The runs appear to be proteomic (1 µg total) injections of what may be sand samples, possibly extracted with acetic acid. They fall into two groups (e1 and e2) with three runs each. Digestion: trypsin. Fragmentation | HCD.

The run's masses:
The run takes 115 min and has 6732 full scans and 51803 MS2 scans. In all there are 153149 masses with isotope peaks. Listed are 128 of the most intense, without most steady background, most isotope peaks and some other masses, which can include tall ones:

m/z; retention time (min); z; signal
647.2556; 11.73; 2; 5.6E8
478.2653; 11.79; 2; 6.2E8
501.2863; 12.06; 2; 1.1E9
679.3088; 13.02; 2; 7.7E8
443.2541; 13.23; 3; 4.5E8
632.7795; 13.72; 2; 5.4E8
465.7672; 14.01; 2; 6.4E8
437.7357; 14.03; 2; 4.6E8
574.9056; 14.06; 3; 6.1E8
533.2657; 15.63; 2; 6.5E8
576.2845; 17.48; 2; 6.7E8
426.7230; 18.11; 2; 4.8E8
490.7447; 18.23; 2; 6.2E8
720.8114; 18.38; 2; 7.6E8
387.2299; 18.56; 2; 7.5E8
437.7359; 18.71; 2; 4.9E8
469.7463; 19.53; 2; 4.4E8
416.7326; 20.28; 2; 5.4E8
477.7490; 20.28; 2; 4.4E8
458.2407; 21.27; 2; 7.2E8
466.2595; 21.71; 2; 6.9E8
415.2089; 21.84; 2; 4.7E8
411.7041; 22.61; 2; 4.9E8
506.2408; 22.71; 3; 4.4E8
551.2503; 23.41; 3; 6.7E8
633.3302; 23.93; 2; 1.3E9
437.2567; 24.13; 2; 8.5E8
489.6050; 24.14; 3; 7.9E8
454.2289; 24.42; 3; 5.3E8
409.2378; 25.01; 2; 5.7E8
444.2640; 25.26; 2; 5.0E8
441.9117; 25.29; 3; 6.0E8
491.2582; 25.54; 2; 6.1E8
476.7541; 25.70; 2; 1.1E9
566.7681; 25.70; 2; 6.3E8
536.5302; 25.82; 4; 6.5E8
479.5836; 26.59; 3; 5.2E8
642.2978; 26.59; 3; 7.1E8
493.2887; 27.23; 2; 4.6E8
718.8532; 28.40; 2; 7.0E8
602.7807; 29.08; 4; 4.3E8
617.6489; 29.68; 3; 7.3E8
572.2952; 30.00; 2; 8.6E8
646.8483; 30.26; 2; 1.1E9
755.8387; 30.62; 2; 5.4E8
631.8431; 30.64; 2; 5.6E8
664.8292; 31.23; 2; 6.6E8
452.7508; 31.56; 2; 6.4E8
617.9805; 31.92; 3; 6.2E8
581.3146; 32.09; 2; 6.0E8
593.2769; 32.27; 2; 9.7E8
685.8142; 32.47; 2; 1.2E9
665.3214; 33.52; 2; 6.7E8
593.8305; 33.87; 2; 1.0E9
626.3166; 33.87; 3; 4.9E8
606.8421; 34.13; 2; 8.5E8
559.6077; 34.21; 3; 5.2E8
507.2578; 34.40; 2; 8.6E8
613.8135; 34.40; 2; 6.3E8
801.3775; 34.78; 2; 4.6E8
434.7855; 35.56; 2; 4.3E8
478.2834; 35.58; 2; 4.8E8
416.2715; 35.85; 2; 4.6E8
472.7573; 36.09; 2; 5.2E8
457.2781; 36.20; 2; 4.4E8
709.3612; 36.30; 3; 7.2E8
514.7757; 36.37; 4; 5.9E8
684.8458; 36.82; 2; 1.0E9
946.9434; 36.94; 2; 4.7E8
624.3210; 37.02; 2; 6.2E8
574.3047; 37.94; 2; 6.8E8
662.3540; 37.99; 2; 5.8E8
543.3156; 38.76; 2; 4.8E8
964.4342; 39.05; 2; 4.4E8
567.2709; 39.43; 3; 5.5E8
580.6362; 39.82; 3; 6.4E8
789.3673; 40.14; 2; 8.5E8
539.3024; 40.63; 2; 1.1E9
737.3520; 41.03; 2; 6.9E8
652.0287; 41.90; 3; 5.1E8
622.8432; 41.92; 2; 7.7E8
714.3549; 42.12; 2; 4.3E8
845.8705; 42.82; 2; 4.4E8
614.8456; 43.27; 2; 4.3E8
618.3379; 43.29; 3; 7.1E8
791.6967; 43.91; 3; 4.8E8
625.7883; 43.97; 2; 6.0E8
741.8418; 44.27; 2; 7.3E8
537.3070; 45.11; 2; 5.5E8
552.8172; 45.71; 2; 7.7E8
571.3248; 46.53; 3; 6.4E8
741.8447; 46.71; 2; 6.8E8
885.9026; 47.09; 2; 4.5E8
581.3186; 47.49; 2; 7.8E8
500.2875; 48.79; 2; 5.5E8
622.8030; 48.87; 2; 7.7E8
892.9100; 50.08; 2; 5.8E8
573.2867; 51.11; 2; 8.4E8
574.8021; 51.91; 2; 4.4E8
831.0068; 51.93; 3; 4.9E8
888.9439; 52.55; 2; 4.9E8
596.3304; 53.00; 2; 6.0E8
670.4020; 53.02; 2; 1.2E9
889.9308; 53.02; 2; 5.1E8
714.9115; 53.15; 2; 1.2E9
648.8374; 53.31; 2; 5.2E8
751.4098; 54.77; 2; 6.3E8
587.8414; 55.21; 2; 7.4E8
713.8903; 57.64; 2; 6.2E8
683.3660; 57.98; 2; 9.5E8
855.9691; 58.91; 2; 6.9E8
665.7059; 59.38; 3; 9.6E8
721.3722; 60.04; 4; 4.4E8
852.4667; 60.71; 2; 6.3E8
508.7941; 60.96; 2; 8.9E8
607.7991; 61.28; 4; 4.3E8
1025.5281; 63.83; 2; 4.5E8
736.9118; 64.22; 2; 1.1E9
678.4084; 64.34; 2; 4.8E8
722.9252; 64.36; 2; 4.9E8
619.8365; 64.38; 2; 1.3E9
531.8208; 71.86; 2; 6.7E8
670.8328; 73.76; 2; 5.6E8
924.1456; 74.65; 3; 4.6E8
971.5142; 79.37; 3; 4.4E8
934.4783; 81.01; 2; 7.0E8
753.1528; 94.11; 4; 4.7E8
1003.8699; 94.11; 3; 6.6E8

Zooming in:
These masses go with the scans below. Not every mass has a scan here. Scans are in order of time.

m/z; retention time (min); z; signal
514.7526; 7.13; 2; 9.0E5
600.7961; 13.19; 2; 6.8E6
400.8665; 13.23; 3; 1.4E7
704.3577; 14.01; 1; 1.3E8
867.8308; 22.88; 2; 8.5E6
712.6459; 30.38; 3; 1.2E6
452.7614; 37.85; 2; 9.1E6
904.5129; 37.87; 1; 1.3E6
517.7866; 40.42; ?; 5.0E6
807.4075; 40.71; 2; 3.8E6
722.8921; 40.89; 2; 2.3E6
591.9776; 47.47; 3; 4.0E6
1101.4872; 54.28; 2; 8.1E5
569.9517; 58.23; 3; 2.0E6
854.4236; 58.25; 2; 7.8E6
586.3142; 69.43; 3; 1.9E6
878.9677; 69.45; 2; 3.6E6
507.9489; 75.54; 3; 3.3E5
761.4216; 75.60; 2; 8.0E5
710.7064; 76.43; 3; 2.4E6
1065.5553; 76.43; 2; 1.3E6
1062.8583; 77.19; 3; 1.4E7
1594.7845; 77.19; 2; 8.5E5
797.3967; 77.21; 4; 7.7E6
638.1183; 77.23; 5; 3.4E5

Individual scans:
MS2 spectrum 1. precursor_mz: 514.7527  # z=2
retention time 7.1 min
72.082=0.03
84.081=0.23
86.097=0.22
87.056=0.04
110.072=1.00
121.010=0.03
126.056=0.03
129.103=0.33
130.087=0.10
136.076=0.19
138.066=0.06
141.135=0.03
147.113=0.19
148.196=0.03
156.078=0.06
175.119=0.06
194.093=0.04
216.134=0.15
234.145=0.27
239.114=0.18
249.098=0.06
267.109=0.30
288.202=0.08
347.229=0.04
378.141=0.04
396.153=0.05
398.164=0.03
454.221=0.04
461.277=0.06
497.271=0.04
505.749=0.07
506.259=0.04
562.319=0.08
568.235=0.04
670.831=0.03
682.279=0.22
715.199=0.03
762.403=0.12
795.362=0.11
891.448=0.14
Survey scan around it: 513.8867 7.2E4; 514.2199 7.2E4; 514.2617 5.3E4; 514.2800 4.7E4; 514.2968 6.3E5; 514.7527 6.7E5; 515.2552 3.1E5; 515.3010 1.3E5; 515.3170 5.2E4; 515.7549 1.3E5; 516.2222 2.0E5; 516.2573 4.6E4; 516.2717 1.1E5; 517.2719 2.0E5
Fragment ions:
84.081: K-NH3 immonium
86.097: L/I immonium
110.072: H immonium
129.103: y1-H2O
130.087: y1-NH3
147.113: y1
216.134: y2-H2O
234.145: y2
239.114: a2
249.098: b2-H2O
267.109: b2
347.229: y3
378.141: b3-H2O
396.153: b3
461.277: y5
505.749: precursor-H2O(2+)
562.319: y6
568.235: b5
682.279: b7
762.403: y8
795.362: b8
891.448: y9
Potential peptides:
* HEEATGGISK: fairly confident, 90%

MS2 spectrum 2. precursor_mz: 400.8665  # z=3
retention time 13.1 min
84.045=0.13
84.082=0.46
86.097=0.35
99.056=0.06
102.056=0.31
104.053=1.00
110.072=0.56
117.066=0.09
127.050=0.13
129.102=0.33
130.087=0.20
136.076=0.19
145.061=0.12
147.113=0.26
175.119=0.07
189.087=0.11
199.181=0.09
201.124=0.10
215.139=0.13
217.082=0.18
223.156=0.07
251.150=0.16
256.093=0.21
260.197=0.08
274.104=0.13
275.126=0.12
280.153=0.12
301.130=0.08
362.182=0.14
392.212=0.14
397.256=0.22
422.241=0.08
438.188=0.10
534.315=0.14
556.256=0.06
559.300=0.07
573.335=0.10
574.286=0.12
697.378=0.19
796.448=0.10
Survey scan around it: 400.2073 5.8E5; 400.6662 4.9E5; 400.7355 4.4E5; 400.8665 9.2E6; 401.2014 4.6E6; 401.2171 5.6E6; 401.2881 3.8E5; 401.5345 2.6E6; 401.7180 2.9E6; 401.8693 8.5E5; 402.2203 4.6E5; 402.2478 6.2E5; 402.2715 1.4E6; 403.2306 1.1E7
Fragment ions:
84.045: E-H2O immonium
84.082: K-NH3 immonium
86.097: L/I immonium
102.056: E immonium
104.053: M immonium
110.072: H immonium
117.066: internal GS-CO
127.050: internal GS-H2O
129.102: y1-H2O
130.087: y1-NH3
136.076: Y immonium
145.061: internal GS
147.113: y1
189.087: internal SE-CO
217.082: internal SE
223.156: internal HL-CO
251.150: internal HL
256.093: internal GSE-H2O
260.197: y2
274.104: internal GSE
275.126: internal HH
301.130: internal YH
397.256: y3
438.188: internal YHH
534.315: y4
697.378: y5
796.448: y6
Potential peptides:
* MGSEVYHHLK: confident, 99%

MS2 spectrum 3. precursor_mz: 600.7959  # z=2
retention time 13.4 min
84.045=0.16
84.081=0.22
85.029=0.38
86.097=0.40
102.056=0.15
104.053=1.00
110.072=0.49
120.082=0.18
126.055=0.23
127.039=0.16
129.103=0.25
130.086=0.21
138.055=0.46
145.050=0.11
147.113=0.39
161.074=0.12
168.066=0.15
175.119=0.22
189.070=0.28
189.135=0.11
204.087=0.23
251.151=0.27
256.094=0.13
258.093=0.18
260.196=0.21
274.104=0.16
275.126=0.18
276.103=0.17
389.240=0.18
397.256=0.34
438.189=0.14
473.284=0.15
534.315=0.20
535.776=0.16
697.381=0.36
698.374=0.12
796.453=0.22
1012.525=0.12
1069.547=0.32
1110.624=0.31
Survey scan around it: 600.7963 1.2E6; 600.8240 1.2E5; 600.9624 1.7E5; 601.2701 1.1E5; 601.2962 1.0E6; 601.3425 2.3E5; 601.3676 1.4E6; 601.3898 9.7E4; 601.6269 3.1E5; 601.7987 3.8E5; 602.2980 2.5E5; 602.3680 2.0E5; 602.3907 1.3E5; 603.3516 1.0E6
Same neutral mass as scan 2, in a different charge state and at about the same time. Recurring here: that scan's y1, y2, y3, y4, y5 and y6.
Fragment ions:
84.045: E-H2O immonium
84.081: K-NH3 immonium
86.097: L/I immonium
102.056: E immonium
104.053: M immonium
110.072: H immonium
129.103: y1-H2O
130.086: y1-NH3
147.113: y1
161.074: a2
189.070: b2
251.151: internal HL
256.094: internal GSE-H2O
258.093: b3-H2O
260.196: y2
274.104: internal GSE
275.126: internal HH
276.103: b3
397.256: y3
438.189: internal YHH
534.315: y4
697.381: y5
796.453: y6
1012.525: y8
1069.547: y9
Potential peptides:
* MGSEVYHHLK: confident, 99%

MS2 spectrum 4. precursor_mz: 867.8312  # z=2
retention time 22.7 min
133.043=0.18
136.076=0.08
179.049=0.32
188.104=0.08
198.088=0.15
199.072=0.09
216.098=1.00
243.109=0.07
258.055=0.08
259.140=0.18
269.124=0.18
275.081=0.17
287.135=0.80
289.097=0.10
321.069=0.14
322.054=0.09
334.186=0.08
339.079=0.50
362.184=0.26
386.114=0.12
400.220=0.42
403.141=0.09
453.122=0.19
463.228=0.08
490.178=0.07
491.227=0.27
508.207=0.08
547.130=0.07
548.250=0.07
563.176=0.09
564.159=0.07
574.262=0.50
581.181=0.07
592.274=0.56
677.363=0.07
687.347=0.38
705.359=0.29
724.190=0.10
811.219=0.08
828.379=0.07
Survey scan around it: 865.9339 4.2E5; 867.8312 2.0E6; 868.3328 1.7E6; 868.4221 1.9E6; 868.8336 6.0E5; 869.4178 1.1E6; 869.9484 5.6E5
Fragment ions:
133.043: C(cam) immonium
136.076: Y immonium
179.049: y1
188.104: a2
198.088: b2-H2O
199.072: b2-NH3
216.098: b2
243.109: internal QN
259.140: a3
269.124: b3-H2O
275.081: internal NC[+57.0215]
287.135: b3
289.097: internal C[+57.0215]Q
321.069: y2-H2O
339.079: y2
400.220: b4
403.141: internal C[+57.0215]QN
453.122: y3
508.207: internal YSQE
564.159: y4-NH3
581.181: y4
724.190: y5-NH3
811.219: y6-NH3
Potential peptides:
* NTAIYSQESC[+57.0215]QNC[+57.0215]C[+57.0215]: confident, 99%

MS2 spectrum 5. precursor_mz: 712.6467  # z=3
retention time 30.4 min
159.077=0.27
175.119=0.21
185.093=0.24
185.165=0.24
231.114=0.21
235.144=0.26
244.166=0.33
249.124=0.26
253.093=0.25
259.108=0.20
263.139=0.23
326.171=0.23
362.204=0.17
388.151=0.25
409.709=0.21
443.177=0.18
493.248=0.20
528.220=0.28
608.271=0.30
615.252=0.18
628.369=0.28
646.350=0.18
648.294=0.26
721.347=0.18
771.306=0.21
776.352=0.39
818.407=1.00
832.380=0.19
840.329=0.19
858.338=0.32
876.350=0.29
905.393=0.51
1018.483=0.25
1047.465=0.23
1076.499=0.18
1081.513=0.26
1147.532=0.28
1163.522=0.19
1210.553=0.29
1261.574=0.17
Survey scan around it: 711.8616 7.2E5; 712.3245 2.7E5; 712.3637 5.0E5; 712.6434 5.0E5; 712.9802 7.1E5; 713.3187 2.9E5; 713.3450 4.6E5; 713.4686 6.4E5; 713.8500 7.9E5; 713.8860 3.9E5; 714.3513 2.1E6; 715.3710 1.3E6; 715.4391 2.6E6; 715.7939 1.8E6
Fragment ions:
253.093: b2
326.171: internal PLD
362.204: y3
409.709: y7(2+)
443.177: internal PSEE
493.248: y4
528.220: b4
608.271: y5
615.252: b5
721.347: y6
771.306: b7-H2O
818.407: y7
858.338: b8-H2O
876.350: b8
1076.499: y9
1163.522: y10
Potential peptides:
* HDFQSSSSPSEEPLDMSQK: confident, 99%

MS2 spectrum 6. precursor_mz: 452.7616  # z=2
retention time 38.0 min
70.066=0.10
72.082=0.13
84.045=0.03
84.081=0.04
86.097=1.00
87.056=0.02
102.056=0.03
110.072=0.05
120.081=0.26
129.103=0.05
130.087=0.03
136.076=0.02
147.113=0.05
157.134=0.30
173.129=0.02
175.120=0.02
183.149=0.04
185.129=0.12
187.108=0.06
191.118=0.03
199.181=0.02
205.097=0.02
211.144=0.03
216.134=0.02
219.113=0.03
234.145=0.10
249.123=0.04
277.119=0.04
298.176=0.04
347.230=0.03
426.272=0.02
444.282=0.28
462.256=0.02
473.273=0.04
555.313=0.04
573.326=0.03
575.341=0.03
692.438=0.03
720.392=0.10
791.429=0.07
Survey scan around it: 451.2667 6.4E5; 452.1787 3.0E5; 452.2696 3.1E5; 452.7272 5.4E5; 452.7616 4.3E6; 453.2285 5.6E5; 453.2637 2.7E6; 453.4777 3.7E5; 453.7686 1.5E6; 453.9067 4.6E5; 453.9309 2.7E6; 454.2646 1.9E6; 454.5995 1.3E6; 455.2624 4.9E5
Fragment ions:
70.066: P immonium
84.045: E-H2O immonium
84.081: K-NH3 immonium
86.097: L/I immonium
102.056: E immonium
120.081: F immonium
129.103: y1-H2O
130.087: y1-NH3
147.113: y1
157.134: a2
183.149: internal PL-CO
185.129: b2
191.118: internal AF-CO
211.144: internal PL
216.134: y2-H2O
219.113: internal AF
234.145: y2
249.123: internal FE-CO
277.119: internal FE
298.176: internal PLS
347.230: y3
426.272: y4-H2O
444.282: y4
555.313: y5-H2O
573.326: y5
720.392: y6
791.429: y7
Potential peptides:
* LAFEPLSK: confident, 99%

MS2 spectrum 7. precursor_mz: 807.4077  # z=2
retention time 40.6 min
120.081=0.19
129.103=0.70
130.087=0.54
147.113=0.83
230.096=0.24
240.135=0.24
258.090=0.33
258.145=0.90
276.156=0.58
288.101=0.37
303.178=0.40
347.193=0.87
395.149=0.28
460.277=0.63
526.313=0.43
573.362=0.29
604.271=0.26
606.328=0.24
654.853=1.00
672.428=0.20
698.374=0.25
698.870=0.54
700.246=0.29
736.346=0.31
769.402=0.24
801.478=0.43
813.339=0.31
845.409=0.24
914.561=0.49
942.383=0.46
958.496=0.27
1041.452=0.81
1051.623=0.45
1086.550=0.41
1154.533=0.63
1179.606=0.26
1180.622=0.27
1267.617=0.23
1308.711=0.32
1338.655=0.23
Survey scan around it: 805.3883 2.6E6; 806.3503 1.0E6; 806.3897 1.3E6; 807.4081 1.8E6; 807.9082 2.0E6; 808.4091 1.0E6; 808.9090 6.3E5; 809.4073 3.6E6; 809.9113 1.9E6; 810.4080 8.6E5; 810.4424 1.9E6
Fragment ions:
129.103: y1-H2O
130.087: y1-NH3
147.113: y1
230.096: internal PC[+57.0215]-CO
258.090: internal PC[+57.0215]
258.145: y2-H2O
276.156: y2
288.101: b3-H2O
347.193: y3
395.149: internal PC[+57.0215]H
460.277: y4
526.313: y9(2+)
573.362: y5
606.328: y10(2+)
654.853: y11(2+)
672.428: y6
698.374: y12(2+)
736.346: internal PC[+57.0215]HIEV
801.478: y7
813.339: b7
914.561: y8
942.383: b8
1041.452: b9
1051.623: y9
1154.533: b10
1267.617: b11
1308.711: y11
1338.655: b12
Potential peptides:
* MSSPC[+57.0215]HIEVILAEK: confident, 99%

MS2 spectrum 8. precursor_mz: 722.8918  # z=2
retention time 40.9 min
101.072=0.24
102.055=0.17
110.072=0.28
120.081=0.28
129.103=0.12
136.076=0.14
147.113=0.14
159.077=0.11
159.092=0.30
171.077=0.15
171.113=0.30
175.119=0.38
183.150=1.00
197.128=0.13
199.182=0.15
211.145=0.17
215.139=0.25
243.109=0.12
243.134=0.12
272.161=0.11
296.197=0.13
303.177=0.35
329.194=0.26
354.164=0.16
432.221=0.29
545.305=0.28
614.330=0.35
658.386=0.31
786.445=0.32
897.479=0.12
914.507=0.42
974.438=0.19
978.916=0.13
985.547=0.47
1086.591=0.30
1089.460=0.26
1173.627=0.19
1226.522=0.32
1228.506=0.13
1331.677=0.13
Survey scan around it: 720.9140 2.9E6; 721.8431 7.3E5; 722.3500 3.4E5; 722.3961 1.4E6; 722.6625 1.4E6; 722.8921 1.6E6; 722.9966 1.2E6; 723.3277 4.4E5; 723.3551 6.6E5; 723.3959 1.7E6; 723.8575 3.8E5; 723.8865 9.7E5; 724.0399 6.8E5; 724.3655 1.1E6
Fragment ions:
101.072: Q immonium
102.055: E immonium
159.077: internal GT
171.113: b2
175.119: y1
215.139: internal LE-CO
243.134: internal LE
272.161: b3
303.177: y2
432.221: y3
545.305: y4
658.386: y5
786.445: y6
897.479: y7-NH3
914.507: y7
985.547: y8
1086.591: y9
1173.627: y10
Potential peptides:
* IGTSTAQQLLEQR: confident, 99%

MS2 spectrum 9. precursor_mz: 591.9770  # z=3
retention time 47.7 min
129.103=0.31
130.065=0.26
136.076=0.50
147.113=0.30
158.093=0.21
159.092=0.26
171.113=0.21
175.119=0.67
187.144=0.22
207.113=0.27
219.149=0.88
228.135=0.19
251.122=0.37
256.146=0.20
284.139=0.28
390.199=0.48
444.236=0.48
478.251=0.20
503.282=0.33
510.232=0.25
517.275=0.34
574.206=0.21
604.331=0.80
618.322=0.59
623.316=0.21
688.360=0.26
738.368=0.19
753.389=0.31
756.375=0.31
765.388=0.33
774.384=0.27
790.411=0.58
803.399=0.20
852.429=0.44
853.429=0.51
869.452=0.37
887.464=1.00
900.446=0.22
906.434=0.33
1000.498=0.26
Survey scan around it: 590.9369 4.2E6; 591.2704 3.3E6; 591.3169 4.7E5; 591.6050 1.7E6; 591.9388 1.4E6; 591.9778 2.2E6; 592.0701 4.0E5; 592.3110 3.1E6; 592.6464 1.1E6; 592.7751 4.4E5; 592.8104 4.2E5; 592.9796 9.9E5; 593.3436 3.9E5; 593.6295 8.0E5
Fragment ions:
129.103: y1-H2O
147.113: y1
159.092: W immonium
219.149: a2
228.135: internal LN
256.146: internal PW-CO
284.139: internal PW
390.199: y3
444.236: b8(2+)
503.282: y4
604.331: y5
756.375: b7-H2O
774.384: b7
790.411: y6
869.452: b8-H2O
887.464: b8
Potential peptides:
* FVTSHTTLPWTLNEK: confident, 99%

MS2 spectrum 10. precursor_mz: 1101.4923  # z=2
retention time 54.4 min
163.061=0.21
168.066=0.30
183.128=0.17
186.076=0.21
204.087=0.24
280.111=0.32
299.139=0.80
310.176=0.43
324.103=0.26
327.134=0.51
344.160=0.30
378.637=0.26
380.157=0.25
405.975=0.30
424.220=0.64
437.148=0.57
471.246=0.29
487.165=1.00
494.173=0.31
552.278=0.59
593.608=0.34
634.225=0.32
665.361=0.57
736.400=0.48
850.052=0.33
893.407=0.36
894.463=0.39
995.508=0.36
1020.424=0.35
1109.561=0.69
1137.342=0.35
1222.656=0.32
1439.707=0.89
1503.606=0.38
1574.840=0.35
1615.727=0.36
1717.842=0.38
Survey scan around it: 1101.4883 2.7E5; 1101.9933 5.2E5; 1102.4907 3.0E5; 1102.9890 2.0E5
Fragment ions:
299.139: a2
310.176: y2
324.103: internal YC[+57.0215]
327.134: b2
424.220: y3
437.148: internal C[+57.0215]FE
487.165: b3
494.173: internal C[+57.0215]FEG
552.278: y4
634.225: b4
665.361: y5
736.400: y6
894.463: y8
995.508: y9
1109.561: y10
1222.656: y11
1439.707: y13
Potential peptides:
* YYC[+57.0215]FEGC[+57.0215]LNTGTALQNYK: confident, 99%

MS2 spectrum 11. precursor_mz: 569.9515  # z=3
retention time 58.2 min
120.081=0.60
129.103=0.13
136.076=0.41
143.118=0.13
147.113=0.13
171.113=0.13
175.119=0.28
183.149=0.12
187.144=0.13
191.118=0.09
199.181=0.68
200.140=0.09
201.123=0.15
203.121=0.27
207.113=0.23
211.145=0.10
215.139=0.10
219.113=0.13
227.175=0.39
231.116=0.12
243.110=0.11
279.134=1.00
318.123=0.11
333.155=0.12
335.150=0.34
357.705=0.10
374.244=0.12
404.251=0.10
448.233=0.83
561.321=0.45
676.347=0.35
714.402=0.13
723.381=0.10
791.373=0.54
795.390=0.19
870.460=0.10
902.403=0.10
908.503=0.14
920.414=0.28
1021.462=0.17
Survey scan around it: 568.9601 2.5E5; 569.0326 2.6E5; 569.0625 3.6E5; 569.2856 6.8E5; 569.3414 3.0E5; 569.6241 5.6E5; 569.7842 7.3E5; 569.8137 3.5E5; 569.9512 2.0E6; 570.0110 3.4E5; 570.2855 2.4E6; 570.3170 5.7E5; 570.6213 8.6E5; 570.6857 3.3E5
Fragment ions:
120.081: F immonium
175.119: y1
191.118: internal FA-CO
199.181: a2
219.113: internal FA
227.175: b2
243.110: internal NQ
318.123: y2-NH3
333.155: internal FAN
335.150: y2
374.244: b3
448.233: y3
561.321: y4
676.347: y5
791.373: y6
902.403: y7-H2O
920.414: y7
1021.462: y8
Potential peptides:
* LLFANQTEDDILC[+57.0215]R: confident, 99%

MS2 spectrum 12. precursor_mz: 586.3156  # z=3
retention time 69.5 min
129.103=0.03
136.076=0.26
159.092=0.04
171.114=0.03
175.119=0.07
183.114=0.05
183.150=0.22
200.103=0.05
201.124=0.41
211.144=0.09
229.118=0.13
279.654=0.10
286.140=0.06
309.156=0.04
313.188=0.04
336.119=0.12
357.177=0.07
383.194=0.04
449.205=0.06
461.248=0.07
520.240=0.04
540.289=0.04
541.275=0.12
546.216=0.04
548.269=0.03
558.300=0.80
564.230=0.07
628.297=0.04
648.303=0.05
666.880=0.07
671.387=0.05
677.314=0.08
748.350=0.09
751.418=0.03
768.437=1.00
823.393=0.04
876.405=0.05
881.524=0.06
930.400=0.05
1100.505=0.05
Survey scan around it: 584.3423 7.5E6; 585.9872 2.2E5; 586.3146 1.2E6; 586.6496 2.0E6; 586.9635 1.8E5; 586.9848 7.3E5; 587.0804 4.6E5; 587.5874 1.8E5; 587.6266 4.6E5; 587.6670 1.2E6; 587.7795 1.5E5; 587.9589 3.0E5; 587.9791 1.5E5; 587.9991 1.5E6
Fragment ions:
136.076: Y immonium
175.119: y1
183.150: internal IP-CO
200.103: internal AQ
201.124: a2
211.144: internal IP
229.118: b2
279.654: y5(2+)
286.140: internal GDL
313.188: internal LAQ
336.119: internal YGD
357.177: internal GDLA
449.205: b4
461.248: y4
540.289: y5-H2O
541.275: y5-NH3
546.216: b5-H2O
558.300: y5
564.230: b5
671.387: y6
677.314: b6
748.350: b7
751.418: y7-NH3
768.437: y7
876.405: b8
881.524: y8
Potential peptides:
* DLYGDLAQIPIPTQGR: confident, 99%

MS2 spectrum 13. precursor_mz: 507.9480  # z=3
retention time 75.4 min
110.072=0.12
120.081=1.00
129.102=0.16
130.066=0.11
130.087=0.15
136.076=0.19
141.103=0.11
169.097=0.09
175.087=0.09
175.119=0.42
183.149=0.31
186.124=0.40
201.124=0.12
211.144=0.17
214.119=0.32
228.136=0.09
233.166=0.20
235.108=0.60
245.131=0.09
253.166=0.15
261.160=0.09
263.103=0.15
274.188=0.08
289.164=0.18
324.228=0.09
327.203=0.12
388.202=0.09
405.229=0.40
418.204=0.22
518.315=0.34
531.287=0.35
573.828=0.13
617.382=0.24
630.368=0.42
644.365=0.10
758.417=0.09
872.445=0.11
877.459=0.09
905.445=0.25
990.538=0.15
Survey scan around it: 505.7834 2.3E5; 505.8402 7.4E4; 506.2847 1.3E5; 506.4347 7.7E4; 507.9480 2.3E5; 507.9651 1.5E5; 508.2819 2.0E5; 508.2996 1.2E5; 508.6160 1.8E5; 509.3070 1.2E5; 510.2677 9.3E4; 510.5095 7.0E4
Fragment ions:
120.081: F immonium
175.119: y1
233.166: internal FL-CO
235.108: a2
245.131: internal PF
261.160: internal FL
263.103: b2
274.188: y2
388.202: y3-NH3
405.229: y3
518.315: y4
573.828: y9(2+)
617.382: y5
630.368: y10(2+)
877.459: a7
905.445: b7
990.538: y8
Potential peptides:
* DFLRPFEVIMVR: confident, 99%

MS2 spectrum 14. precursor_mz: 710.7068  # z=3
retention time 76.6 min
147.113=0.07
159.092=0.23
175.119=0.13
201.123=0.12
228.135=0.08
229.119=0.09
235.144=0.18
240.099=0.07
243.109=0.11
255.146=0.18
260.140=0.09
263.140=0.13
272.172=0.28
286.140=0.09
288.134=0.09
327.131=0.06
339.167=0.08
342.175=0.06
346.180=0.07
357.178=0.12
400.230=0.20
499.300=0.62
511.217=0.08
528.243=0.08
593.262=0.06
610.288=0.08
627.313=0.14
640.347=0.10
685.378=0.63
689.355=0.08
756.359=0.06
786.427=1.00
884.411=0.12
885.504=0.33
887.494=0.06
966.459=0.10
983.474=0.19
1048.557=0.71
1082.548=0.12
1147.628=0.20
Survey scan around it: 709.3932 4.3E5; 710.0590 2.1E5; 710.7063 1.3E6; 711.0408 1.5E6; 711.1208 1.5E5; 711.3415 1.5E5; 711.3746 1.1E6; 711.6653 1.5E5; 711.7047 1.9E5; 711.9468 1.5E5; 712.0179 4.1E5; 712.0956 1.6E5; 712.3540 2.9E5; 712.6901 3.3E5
Fragment ions:
159.092: W immonium
175.119: y1
201.123: internal VT
228.135: internal IN
229.119: internal DI
235.144: internal VY-CO
243.109: internal NQ
255.146: y2-NH3
260.140: internal TW-CO
263.140: internal VY
272.172: y2
286.140: b3
288.134: internal TW
339.167: internal QVE-H2O
342.175: internal NQV
357.178: internal QVE
400.230: y3
499.300: y4
511.217: b5-NH3
528.243: b5
610.288: b6-NH3
627.313: b6
685.378: y5
756.359: b7
786.427: y6
884.411: b8
885.504: y7
966.459: b9-NH3
983.474: b9
1048.557: y8
1082.548: b10
1147.628: y9
Potential peptides:
* GDINQVEQVVYVTWVQPR: confident, 99%

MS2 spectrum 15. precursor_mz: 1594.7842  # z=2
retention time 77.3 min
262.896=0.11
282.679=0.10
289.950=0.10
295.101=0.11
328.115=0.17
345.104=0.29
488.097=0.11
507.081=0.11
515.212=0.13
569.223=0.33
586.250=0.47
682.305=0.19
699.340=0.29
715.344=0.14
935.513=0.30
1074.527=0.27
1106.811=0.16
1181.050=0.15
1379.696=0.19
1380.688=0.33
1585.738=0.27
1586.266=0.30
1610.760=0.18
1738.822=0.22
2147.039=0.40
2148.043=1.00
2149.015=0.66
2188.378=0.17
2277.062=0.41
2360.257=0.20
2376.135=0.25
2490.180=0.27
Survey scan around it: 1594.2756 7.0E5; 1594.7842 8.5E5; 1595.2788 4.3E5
Fragment ions:
345.104: b3
515.212: b5
569.223: b6-NH3
586.250: b6
682.305: b7-NH3
699.340: b7
935.513: y8
1074.527: y20(2+)
1379.696: b13
1585.738: precursor-NH3(2+)
2148.043: y20
2149.015: b21-NH3
2277.062: y21
2376.135: y22
Potential peptides:
* DNDVAAIIVEPIQ[+0.9840]AEGGDHYGSPAFFQGLR isolated at M+1: leaning, 70%
* DNDVAAIIVEPIQAEGGDHYGSPAFFQGLR isolated at M+2: doubtful, 20%

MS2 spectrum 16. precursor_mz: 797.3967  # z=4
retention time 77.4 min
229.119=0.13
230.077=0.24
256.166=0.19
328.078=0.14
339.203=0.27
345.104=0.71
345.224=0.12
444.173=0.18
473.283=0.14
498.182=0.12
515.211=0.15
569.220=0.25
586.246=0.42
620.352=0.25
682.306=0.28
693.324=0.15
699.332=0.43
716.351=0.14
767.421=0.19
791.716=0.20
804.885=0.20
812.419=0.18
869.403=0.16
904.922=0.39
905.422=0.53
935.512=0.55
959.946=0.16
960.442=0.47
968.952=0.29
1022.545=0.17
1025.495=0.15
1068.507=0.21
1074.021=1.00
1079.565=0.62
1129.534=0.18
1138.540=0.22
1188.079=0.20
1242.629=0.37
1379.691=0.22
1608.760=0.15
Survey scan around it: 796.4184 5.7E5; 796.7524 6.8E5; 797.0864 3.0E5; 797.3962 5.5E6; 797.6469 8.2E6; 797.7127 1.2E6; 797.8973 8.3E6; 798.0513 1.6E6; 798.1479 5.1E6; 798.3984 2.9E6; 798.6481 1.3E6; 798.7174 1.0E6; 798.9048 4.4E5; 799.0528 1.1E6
Fragment ions:
229.119: internal VE
230.077: b2
256.166: internal AAI
328.078: b3-NH3
339.203: internal PIQ
345.104: b3
345.224: y3
444.173: b4
473.283: y4
498.182: b5-NH3
515.211: b5
569.220: b6-NH3
586.246: b6
620.352: y5
682.306: b7-NH3
699.332: b7
716.351: y20(3+)
767.421: y6
804.885: y15(2+)
812.419: b8
869.403: y16(2+)
904.922: y17(2+)
905.422: y17(2+)+i
935.512: y8
959.946: y18-H2O(2+)
960.442: y18-NH3(2+)
968.952: y18(2+)
1022.545: y9
1025.495: y19(2+)
1074.021: y20(2+)
1079.565: y10
1129.534: y21-H2O(2+)
1138.540: y21(2+)
1188.079: y22(2+)
1242.629: y11
1379.691: y12
1608.760: y15
Potential peptides:
* DNDVAAIIVEPIQAEGGDHYGSPAFFQGLR: confident, 99%

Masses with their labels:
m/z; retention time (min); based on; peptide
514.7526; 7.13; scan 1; HEEATGGISK
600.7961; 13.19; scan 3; MGSEVYHHLK
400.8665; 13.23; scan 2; MGSEVYHHLK
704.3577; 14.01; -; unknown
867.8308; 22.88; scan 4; NTAIYSQESC[+57.0215]QNC[+57.0215]C[+57.0215]
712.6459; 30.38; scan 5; HDFQSSSSPSEEPLDMSQK
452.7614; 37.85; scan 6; LAFEPLSK
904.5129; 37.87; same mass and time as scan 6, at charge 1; LAFEPLSK
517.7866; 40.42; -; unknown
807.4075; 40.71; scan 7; MSSPC[+57.0215]HIEVILAEK
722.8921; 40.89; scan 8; IGTSTAQQLLEQR
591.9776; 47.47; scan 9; FVTSHTTLPWTLNEK
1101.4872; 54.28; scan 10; YYC[+57.0215]FEGC[+57.0215]LNTGTALQNYK
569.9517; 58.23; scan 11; LLFANQTEDDILC[+57.0215]R
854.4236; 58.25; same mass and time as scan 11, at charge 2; LLFANQTEDDILC[+57.0215]R
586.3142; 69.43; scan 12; DLYGDLAQIPIPTQGR
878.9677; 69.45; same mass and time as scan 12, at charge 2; DLYGDLAQIPIPTQGR
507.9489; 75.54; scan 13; DFLRPFEVIMVR
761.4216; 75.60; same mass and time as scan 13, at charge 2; DFLRPFEVIMVR
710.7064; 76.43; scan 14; GDINQVEQVVYVTWVQPR
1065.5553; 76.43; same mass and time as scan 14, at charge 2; GDINQVEQVVYVTWVQPR
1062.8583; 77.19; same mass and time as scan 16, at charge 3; DNDVAAIIVEPIQAEGGDHYGSPAFFQGLR
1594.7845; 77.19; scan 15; DNDVAAIIVEPIQ[+0.9840]AEGGDHYGSPAFFQGLR isolated at M+1 (uncertain)
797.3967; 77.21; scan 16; DNDVAAIIVEPIQAEGGDHYGSPAFFQGLR
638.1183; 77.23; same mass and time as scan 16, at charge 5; DNDVAAIIVEPIQAEGGDHYGSPAFFQGLR